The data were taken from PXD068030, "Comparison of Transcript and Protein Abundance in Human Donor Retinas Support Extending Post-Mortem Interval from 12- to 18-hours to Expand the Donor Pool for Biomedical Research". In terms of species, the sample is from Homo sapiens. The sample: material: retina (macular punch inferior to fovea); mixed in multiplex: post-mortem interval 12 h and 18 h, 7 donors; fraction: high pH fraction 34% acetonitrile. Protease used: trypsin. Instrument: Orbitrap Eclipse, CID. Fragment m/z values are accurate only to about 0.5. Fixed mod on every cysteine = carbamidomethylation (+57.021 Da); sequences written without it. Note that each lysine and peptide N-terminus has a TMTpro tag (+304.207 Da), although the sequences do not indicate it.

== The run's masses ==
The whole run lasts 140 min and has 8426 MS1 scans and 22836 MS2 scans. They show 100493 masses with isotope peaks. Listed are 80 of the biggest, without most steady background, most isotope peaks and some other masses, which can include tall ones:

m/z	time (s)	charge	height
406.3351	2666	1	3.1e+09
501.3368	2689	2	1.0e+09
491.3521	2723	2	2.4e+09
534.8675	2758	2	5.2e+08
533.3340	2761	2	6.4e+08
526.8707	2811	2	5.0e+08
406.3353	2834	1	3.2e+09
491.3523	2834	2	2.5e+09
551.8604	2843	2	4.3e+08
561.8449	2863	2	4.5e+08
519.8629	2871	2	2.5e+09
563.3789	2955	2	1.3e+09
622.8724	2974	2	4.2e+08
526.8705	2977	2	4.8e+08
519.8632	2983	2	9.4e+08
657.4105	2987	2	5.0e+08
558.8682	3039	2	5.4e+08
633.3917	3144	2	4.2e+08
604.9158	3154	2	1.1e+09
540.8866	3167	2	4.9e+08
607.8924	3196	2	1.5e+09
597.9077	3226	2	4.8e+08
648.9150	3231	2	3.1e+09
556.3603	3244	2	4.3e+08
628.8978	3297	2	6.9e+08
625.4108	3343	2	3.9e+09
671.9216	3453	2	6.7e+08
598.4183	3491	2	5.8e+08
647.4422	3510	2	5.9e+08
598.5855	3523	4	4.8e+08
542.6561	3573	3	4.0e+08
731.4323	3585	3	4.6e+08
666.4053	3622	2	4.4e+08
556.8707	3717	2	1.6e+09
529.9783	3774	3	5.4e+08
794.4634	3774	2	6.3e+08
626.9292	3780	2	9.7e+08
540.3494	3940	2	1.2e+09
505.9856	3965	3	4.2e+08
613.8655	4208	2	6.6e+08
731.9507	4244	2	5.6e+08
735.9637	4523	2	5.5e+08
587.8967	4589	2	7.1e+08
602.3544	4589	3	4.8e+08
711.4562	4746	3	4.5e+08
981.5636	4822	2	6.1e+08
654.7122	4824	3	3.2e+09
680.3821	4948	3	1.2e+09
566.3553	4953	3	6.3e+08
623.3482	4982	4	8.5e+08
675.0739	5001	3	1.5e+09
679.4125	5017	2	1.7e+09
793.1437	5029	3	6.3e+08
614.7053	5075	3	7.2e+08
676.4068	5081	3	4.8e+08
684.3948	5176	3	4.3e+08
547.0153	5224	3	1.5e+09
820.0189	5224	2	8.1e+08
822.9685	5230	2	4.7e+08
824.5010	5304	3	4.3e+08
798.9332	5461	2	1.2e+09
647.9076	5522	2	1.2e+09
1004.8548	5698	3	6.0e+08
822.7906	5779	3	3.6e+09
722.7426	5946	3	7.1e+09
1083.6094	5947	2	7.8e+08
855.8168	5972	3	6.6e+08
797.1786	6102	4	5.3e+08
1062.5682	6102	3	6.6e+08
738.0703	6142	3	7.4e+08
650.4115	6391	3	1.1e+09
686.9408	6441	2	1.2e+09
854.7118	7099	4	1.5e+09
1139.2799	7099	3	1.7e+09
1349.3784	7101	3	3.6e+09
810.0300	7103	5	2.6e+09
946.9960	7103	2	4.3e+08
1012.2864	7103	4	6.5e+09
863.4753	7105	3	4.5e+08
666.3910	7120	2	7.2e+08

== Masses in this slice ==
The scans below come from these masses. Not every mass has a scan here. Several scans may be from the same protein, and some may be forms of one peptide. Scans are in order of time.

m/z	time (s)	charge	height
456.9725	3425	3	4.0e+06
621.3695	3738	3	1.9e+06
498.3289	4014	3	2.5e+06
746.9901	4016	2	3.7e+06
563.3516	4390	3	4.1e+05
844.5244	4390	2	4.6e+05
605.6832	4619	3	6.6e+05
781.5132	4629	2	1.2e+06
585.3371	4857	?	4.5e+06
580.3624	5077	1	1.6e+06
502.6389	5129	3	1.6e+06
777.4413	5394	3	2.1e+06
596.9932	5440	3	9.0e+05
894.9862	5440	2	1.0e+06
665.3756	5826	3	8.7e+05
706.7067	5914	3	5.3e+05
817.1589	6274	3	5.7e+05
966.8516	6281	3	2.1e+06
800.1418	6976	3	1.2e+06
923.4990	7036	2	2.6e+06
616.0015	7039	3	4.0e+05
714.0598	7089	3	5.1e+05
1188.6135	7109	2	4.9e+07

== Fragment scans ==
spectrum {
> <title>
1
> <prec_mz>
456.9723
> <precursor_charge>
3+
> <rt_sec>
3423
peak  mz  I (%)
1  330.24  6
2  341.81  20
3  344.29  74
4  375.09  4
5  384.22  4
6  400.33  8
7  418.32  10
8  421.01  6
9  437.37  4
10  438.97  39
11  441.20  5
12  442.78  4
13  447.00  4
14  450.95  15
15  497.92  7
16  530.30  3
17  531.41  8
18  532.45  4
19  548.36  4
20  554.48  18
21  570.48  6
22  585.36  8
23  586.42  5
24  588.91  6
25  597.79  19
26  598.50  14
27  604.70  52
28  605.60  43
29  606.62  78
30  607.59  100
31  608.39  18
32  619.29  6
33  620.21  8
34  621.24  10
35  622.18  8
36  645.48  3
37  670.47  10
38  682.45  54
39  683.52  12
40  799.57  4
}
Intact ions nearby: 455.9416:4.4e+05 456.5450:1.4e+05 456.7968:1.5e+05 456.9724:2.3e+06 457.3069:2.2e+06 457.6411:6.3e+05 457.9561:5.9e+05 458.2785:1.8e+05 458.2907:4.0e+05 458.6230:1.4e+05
Peptide candidates:
* LLRPPIISR: 0.99
Protein: Retinoschisin (RS1, O15537)
Peak annotations:
341.81 y6++
344.29 b3++
418.32 b1
450.95 precursor-H2O+++
497.92 b6++
531.41 b2
554.48 b7++
585.36 y5
597.79 b8++
670.47 b3-NH3
682.45 y6
683.52 y6 M+1

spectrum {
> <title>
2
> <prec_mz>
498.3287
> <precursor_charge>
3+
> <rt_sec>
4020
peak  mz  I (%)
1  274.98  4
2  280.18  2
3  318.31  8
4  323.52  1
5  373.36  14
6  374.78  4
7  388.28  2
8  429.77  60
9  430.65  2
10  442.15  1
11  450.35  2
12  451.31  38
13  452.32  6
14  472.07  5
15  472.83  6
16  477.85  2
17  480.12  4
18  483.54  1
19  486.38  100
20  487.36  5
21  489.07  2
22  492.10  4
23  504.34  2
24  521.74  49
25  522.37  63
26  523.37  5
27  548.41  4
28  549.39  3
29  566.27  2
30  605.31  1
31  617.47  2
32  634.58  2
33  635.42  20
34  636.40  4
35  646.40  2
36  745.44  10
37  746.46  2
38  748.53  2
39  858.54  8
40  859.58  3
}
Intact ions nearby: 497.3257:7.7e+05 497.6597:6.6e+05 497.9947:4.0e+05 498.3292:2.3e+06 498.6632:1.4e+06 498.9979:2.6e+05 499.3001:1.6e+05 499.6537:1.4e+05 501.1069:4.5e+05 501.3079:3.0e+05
Peptide candidates:
* NLNVILAK: 0.99
Protein: Alpha-2-macroglobulin receptor-associated protein (LRPAP1, P30533)
Peak annotations:
318.31 y3++
373.36 b4++
374.78 y4++
429.77 b5++
451.31 y1
452.32 y1 M+1
486.38 b6++
521.74 b7++
522.37 y2
523.37 y2 M+1
617.47 y3-H2O
635.42 y3
636.40 y3 M+1
646.40 b3
745.44 b4
746.46 b4 M+1
748.53 y4
858.54 b5
859.58 b5 M+1

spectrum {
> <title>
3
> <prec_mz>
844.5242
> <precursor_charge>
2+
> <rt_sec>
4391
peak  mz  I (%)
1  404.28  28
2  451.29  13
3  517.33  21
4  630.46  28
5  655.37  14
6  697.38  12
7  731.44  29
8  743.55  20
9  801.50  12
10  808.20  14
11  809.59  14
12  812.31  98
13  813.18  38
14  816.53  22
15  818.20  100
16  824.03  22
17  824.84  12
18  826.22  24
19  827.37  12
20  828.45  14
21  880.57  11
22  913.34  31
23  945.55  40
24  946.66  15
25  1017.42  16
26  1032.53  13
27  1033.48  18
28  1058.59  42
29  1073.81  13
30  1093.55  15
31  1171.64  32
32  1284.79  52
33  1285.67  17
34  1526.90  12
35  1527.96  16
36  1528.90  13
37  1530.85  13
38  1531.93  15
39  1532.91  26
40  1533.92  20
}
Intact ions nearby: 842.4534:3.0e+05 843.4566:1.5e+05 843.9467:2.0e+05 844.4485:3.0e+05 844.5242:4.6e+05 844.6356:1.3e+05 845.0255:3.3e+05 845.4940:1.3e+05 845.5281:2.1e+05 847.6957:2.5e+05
Peptide candidates:
* VIIIGSGVSGLAAAR: 0.90
Protein: Lysine-specific histone demethylase 1A (KDM1A, O60341)
Peak annotations:
404.28 b1
517.33 b2
630.46 b3
743.55 b4
801.50 y9
945.55 y11
946.66 y11 M+1
1058.59 y12
1171.64 y13
1284.79 y14
1285.67 y14 M+1

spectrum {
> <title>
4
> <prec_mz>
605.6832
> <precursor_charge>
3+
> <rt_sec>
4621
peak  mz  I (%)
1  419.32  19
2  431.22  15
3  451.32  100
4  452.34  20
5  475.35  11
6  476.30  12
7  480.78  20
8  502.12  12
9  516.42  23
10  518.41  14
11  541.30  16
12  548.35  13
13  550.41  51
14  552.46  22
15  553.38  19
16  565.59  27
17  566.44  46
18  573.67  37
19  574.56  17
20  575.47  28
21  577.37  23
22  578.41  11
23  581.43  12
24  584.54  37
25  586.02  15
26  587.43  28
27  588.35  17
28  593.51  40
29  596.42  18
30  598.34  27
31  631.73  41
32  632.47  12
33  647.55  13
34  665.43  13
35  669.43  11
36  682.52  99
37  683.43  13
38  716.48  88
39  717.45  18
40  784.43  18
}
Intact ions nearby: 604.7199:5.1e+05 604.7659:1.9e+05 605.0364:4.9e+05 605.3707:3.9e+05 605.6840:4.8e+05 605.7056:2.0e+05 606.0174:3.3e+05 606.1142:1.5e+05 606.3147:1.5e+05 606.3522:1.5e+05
Peptide candidates:
* GLLQPFADAM[+15.9949]K: 0.99
Protein: NADH-ubiquinone oxidoreductase chain 1 (MT-ND1, P03886)
Peak annotations:
451.32 y1
452.34 y1 M+1
475.35 b2
480.78 b6++
516.42 b7++
550.41 y7++
573.67 b8++
598.34 y2
669.43 y3
716.48 b4
717.45 b4 M+1
784.43 y4

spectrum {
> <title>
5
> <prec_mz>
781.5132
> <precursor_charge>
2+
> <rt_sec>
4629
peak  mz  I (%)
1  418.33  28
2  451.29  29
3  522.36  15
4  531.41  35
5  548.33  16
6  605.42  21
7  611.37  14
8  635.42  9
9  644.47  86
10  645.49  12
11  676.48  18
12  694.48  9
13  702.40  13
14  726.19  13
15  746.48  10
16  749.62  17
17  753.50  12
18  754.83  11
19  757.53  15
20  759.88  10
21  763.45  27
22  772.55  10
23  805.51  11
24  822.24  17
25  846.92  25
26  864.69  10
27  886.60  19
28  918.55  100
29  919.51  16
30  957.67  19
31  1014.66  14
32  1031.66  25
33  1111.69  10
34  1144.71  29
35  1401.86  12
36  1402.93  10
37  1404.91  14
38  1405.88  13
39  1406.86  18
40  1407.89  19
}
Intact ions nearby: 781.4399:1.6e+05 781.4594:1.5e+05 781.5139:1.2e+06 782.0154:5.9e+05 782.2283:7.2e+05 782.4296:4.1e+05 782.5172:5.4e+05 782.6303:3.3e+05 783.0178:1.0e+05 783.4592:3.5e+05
Peptide candidates:
* ILLLEAGPK: 0.99
Protein: Ubiquinone biosynthesis monooxygenase COQ6, mitochondrial (COQ6, Q9Y2Z9)
Peak annotations:
418.33 b1
451.29 y1
531.41 b2
548.33 y2
605.42 y3
644.47 b3
645.49 b3 M+1
676.48 y4
757.53 b4
772.55 precursor-H2O++
805.51 y5
886.60 b5
918.55 y6
919.51 y6 M+1
957.67 b6
1014.66 b7
1031.66 y7
1111.69 b8
1144.71 y8

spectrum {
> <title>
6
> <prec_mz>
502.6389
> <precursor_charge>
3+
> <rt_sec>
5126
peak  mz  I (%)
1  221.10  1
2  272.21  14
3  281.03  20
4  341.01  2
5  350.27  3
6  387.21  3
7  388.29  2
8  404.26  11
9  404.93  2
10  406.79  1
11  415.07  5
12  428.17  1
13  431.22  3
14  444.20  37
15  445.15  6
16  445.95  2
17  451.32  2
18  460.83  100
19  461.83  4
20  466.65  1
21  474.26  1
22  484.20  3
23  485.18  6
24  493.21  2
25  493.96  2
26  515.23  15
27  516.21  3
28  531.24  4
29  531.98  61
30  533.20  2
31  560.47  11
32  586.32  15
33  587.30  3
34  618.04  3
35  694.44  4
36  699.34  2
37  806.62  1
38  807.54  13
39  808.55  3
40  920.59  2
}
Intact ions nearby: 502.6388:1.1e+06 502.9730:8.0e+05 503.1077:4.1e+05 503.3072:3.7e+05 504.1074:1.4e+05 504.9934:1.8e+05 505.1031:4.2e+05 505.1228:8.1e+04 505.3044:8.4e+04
Peptide candidates:
* YLLLLAAGDPR: 0.99
Protein: Proteasome adapter and scaffold protein ECM29 (ECPAS, Q5VYK3)
Peak annotations:
272.21 y2
350.27 y7++
387.21 y3
404.26 b4++
444.20 y4
445.15 y4 M+1
460.83 b5++
515.23 y5
516.21 y5 M+1
531.98 b7++
560.47 b8++
586.32 y6
587.30 y6 M+1
618.04 b9++
694.44 b3
699.34 y7
807.54 b4
808.55 b4 M+1
920.59 b5

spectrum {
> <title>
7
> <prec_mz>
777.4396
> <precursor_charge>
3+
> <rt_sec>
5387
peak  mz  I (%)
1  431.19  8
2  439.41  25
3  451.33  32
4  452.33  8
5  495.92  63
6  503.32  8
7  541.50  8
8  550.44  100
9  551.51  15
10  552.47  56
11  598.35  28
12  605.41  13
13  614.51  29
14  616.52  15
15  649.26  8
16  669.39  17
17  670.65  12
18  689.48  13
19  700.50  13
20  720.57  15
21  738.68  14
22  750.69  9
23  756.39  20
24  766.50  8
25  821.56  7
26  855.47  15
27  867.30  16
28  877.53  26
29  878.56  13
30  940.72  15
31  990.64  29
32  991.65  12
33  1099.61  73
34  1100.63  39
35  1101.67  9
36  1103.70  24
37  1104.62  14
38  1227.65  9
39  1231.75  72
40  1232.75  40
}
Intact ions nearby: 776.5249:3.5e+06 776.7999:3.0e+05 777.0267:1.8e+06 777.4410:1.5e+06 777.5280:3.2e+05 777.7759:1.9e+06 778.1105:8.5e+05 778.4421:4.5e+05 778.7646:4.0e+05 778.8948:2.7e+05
Compared with scan 4, this peptide measures about 515.27 Da heavier. Shared peaks include scan 4's y1, y2, y3 and y7++. Moved by the same mass, divided by the ion's charge: scan 4's b2 to 990.64 (b7 here), b4 to 1231.75 (b9 here), b6++ to 738.68 (b11++ here).
Peptide candidates:
* VVGPYGLLQPFADAM[+15.9949]K: 0.99
Protein: NADH-ubiquinone oxidoreductase chain 1 (MT-ND1, P03886)
Peak annotations:
439.41 b6++
451.33 y1
452.33 y1 M+1
495.92 b7++
503.32 b2
550.44 y7++
552.47 b8++
598.35 y2
605.41 y8-H2O++
614.51 y8++
616.52 b9++
669.39 y3
738.68 b11++
756.39 y11++
766.50 y4-H2O
855.47 y5
867.30 b14++
877.53 b6
878.56 b6 M+1
940.72 b15++
990.64 b7
991.65 b7 M+1
1099.61 y7
1100.63 y7 M+1
1103.70 b8
1104.62 b8 M+1
1227.65 y8
1231.75 b9
1232.75 b9 M+1

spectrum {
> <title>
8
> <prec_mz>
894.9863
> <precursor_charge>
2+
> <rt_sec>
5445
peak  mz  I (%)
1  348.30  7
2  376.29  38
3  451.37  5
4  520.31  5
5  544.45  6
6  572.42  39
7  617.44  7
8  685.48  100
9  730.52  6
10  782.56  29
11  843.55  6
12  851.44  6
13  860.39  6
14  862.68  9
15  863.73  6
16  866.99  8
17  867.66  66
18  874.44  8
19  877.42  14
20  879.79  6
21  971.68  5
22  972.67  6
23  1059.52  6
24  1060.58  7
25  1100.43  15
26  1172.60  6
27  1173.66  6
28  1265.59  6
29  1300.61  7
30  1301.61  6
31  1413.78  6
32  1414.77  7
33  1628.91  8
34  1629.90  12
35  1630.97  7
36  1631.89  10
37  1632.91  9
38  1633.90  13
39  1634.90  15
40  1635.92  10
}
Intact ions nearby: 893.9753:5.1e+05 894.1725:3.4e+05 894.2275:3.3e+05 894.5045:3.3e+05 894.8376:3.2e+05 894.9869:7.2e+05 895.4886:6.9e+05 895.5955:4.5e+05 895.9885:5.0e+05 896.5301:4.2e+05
Peptide candidates:
* ALQLLQMYYEGR: 0.90
Protein: RNA cytidine acetyltransferase (NAT10, Q9H0A0)
Peak annotations:
348.30 a1
376.29 b1
617.44 b3
730.52 b4
843.55 b5
971.68 b6
1059.52 y8
1172.60 y9
1265.59 b8
1300.61 y10
1301.61 y10 M+1
1413.78 y11

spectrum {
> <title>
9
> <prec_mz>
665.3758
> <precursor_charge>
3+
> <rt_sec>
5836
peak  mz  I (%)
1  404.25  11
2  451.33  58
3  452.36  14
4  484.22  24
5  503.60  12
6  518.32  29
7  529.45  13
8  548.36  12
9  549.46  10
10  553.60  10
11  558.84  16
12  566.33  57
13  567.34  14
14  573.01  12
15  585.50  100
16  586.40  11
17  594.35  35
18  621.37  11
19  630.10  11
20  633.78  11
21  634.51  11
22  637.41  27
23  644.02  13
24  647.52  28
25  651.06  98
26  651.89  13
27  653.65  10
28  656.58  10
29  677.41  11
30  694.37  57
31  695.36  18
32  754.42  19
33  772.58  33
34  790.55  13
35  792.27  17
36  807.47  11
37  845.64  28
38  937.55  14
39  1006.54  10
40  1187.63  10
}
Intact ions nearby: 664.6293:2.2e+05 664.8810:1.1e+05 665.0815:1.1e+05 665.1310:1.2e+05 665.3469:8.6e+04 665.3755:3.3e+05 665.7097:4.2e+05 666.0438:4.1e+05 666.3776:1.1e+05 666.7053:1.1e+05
Peptide candidates:
* GLDSLFSYLQDK: 0.99
Protein: Chromodomain Y-like protein 2 (CDYL2, Q8N8U2)
Peak annotations:
404.25 y4++
451.33 y1
452.36 y1 M+1
529.45 y6++
548.36 y2-H2O
566.33 y2
567.34 y2 M+1
585.50 b8-H2O++
594.35 b8++
651.06 b9++
677.41 b4
694.37 y3
695.36 y3 M+1
772.58 b11++
790.55 b5
807.47 y4
937.55 b6
1006.54 b7-H2O
1187.63 b8

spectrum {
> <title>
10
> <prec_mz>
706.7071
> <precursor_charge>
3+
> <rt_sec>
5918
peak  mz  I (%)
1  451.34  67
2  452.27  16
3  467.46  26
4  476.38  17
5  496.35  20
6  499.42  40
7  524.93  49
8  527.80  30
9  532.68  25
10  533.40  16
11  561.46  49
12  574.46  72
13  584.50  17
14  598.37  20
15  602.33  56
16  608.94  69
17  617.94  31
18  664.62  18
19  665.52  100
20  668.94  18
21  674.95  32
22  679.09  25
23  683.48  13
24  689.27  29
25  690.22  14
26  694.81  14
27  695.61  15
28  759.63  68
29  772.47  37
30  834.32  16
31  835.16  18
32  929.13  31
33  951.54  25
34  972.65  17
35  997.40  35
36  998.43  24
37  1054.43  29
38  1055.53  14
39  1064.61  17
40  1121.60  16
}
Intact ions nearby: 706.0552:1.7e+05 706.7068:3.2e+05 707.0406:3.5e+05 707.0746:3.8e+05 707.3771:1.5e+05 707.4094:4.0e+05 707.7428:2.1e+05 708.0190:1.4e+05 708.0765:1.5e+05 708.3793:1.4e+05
Peptide candidates:
* VGLFTEIGPMSCFISR: 0.90
Protein: DNA-directed RNA polymerase II subunit RPB7 (POLR2G, P62487)
Peak annotations:
499.42 y8++
527.80 y9++
561.46 b8++
574.46 b3
584.50 y10++
929.13 b14++
951.54 b6
972.65 b15++
997.40 y8
998.43 y8 M+1
1054.43 y9
1055.53 y9 M+1
1064.61 b7
1121.60 b8

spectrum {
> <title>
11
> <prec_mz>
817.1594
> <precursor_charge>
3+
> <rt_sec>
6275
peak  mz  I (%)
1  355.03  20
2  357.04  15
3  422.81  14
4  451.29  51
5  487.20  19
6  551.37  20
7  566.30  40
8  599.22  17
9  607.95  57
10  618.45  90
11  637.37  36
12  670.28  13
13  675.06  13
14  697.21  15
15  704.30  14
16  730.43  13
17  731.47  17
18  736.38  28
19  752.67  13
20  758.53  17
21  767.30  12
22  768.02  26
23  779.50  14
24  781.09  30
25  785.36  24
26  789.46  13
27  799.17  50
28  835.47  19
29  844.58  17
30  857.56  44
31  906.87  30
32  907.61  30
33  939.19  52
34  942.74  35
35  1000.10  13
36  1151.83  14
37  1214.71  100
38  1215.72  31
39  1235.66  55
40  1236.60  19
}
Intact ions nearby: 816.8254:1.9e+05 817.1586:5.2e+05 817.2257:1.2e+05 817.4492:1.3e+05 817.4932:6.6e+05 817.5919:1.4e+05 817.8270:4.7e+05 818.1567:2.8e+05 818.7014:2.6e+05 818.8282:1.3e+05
Peptide candidates:
* VLTILEQIPGM[+15.9949]VVVADK: 0.98
Protein: Putative phospholipase B-like 2 (PLBD2, Q8NHP8)
Peak annotations:
422.81 b5++
451.29 y1
551.37 b7++
566.30 y2
607.95 b8++
618.45 y9++ or b3
637.37 y3
675.06 y10++
731.47 b4
736.38 y4
758.53 b11++
799.17 b12-H2O++
835.47 y5
844.58 b5
857.56 b13++
906.87 b14++
942.74 b15++
1000.10 b16++
1214.71 b8
1215.72 b8 M+1
1235.66 y9
1236.60 y9 M+1

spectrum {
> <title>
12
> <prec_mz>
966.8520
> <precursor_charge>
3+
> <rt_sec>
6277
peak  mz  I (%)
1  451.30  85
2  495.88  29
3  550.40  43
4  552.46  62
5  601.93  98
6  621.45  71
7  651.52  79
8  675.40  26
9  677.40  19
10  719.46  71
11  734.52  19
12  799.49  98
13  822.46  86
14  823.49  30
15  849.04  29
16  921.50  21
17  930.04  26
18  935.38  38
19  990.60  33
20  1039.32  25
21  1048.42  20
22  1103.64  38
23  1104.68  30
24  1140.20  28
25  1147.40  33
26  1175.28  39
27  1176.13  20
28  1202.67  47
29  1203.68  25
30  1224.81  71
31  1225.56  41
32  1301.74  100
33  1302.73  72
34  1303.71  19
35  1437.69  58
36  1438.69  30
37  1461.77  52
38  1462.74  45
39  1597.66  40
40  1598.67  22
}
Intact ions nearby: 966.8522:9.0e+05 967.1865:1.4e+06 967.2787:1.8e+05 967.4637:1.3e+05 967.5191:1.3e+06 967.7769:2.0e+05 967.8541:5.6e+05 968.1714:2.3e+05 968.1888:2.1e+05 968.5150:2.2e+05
Peptide candidates:
* ALWFPALVVCPDCSDEIAVK: 0.99
Protein: AT-rich interactive domain-containing protein 4B (ARID4B, Q4LE39)
Peak annotations:
451.30 y1
495.88 b6++
550.40 y2
621.45 y3
675.40 b3
719.46 y10++
734.52 y4
799.49 y11++
822.46 b4
823.49 b4 M+1
849.04 y12++
990.60 y15++ or b6
1039.32 y16++
1103.64 b7
1104.68 b7 M+1
1175.28 b18++
1202.67 b8
1203.68 b8 M+1
1224.81 b19++
1225.56 y8
1301.74 b9
1302.73 b9 M+1
1437.69 y10
1438.69 y10 M+1
1461.77 b10
1462.74 b10 M+1
1597.66 y11
1598.67 y11 M+1

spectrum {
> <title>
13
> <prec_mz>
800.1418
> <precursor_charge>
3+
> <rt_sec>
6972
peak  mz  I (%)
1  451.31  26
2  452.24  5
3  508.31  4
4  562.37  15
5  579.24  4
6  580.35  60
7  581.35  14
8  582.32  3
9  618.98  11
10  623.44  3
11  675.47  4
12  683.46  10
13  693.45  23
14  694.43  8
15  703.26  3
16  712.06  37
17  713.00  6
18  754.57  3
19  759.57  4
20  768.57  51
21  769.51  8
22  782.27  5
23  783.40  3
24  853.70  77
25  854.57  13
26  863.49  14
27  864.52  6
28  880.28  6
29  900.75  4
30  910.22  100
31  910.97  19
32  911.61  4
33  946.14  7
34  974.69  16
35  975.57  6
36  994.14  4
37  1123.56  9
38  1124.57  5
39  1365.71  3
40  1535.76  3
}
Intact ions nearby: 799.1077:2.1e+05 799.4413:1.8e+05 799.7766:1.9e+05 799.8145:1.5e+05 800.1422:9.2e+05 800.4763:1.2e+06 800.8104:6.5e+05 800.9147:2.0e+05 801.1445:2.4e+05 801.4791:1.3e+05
Peptide candidates:
* IYDITNVLEGIGLIEK: 0.99
Protein: Transcription factor E2F4 (E2F4, Q16254)
Peak annotations:
451.31 y1
452.24 y1 M+1
562.37 y2-H2O or b7++
580.35 y2
618.98 b8++
675.47 y3-H2O
683.46 b9++
693.45 y3
694.43 y3 M+1
712.06 b10++
759.57 b11-H2O++
768.57 b11++
853.70 b13++
863.49 y5
864.52 y5 M+1
910.22 b14++
974.69 b15++
1123.56 b7
1124.57 b7 M+1
1365.71 b9
1535.76 b11

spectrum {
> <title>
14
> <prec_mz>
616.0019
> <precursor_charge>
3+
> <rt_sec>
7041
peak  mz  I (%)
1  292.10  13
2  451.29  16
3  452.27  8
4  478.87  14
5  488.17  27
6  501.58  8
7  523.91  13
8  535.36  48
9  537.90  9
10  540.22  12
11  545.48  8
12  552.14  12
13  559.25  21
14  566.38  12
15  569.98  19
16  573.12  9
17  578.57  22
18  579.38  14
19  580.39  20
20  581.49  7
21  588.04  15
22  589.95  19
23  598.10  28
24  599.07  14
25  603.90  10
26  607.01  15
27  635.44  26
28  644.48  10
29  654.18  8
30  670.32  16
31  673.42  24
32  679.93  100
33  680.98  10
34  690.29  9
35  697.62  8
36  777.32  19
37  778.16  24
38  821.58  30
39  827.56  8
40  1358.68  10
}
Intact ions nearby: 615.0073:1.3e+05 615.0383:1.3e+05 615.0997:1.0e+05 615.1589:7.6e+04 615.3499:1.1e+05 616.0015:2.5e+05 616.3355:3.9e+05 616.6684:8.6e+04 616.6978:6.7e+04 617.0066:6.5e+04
Peptide candidates:
* SLPAPWLSMAPVSW: 0.90
Protein: Alpha-1B-glycoprotein (A1BG, P04217)
Peak annotations:
292.10 y2
478.87 b6++
488.17 y4
535.36 b7++
559.25 y5
569.98 b8-H2O++
635.44 b9-H2O++
644.48 b9++
673.42 b4
679.93 b10++
690.29 y6
777.32 y7
778.16 b12++
821.58 b13++
1358.68 b10

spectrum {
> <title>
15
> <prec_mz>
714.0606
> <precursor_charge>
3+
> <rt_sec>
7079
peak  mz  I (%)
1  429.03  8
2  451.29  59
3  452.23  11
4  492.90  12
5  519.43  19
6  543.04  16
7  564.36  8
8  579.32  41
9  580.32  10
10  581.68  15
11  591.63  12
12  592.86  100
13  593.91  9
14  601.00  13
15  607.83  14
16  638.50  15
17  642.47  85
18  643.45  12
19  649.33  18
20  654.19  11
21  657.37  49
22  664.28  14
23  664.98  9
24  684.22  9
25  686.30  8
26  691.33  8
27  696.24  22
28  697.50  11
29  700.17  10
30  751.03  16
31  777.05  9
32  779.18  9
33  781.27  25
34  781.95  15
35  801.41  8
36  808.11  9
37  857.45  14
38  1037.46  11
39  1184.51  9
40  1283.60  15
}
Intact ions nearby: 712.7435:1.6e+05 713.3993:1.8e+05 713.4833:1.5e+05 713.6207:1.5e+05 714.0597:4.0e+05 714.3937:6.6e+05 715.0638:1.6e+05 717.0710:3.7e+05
Peptide candidates:
* EFLDDLFVFMQK: 0.99
Protein: AT-rich interactive domain-containing protein 3B (ARID3B, Q8IVW6)
Peak annotations:
451.29 y1
452.23 y1 M+1
519.43 b6++
579.32 y2
580.32 y2 M+1
592.86 b7++
642.47 b8++
657.37 y8-H2O++
781.27 b10++
857.45 y4
1037.46 b6
1184.51 b7
1283.60 b8

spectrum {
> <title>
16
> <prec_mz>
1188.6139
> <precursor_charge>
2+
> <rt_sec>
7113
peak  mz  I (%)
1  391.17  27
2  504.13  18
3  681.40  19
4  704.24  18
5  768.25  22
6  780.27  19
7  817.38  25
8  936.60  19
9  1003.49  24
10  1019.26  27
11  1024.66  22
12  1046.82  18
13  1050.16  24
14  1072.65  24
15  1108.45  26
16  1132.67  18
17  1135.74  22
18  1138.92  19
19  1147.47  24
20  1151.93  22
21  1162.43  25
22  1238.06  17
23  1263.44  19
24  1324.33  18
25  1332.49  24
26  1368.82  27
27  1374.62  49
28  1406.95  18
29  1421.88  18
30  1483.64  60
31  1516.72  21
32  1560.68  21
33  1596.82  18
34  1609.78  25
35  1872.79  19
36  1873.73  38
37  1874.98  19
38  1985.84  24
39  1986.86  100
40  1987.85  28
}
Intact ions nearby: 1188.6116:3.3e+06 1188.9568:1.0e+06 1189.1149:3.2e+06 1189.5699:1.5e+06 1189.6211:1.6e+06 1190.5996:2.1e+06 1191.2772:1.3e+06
Peptide candidates:
* TYYSLITSFSELYLPSST: 0.60
* other: 0.40
Protein: Enolase-phosphatase E1 (ENOPH1, Q9UHY7), if the peptide is right
Peak annotations:
391.17 y4
504.13 y5
704.24 a3
780.27 y7
1596.82 b11
1872.79 b13
1985.84 b14

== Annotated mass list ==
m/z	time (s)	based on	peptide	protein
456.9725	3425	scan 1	LLRPPIISR	RS1
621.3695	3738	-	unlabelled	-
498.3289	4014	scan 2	NLNVILAK	LRPAP1
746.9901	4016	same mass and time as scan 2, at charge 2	NLNVILAK	LRPAP1
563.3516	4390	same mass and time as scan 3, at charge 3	VIIIGSGVSGLAAAR	KDM1A
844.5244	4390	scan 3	VIIIGSGVSGLAAAR	KDM1A
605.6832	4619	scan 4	GLLQPFADAM[+15.9949]K	MT-ND1
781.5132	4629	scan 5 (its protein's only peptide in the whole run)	ILLLEAGPK	COQ6 (rests on one peptide)
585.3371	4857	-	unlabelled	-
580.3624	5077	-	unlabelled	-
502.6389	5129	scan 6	YLLLLAAGDPR	ECPAS
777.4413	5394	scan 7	VVGPYGLLQPFADAM[+15.9949]K	MT-ND1
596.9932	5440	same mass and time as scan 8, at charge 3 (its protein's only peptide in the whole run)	ALQLLQMYYEGR	NAT10 (rests on one peptide)
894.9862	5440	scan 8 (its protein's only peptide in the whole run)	ALQLLQMYYEGR	NAT10 (rests on one peptide)
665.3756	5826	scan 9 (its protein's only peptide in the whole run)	GLDSLFSYLQDK	CDYL2 (rests on one peptide)
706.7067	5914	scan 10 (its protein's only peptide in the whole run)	VGLFTEIGPMSCFISR	POLR2G (rests on one peptide)
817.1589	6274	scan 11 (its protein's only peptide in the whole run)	VLTILEQIPGM[+15.9949]VVVADK	PLBD2 (rests on one peptide)
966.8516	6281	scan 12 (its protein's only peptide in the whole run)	ALWFPALVVCPDCSDEIAVK	ARID4B (rests on one peptide)
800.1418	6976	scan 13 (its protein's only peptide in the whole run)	IYDITNVLEGIGLIEK	E2F4 (rests on one peptide)
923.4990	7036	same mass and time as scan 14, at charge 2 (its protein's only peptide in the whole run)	SLPAPWLSMAPVSW	A1BG (rests on one peptide)
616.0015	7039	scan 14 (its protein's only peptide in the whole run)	SLPAPWLSMAPVSW	A1BG (rests on one peptide)
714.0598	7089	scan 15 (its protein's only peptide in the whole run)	EFLDDLFVFMQK	ARID3B (rests on one peptide)
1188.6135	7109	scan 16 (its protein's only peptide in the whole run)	TYYSLITSFSELYLPSST (uncertain)	ENOPH1, if the peptide is right (rests on one peptide)

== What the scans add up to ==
- Scans 4 and 7: 2 peptides of NADH-ubiquinone oxidoreductase chain 1 (MT-ND1, P03886). These scans cover residues 39-54 of its 318 residues.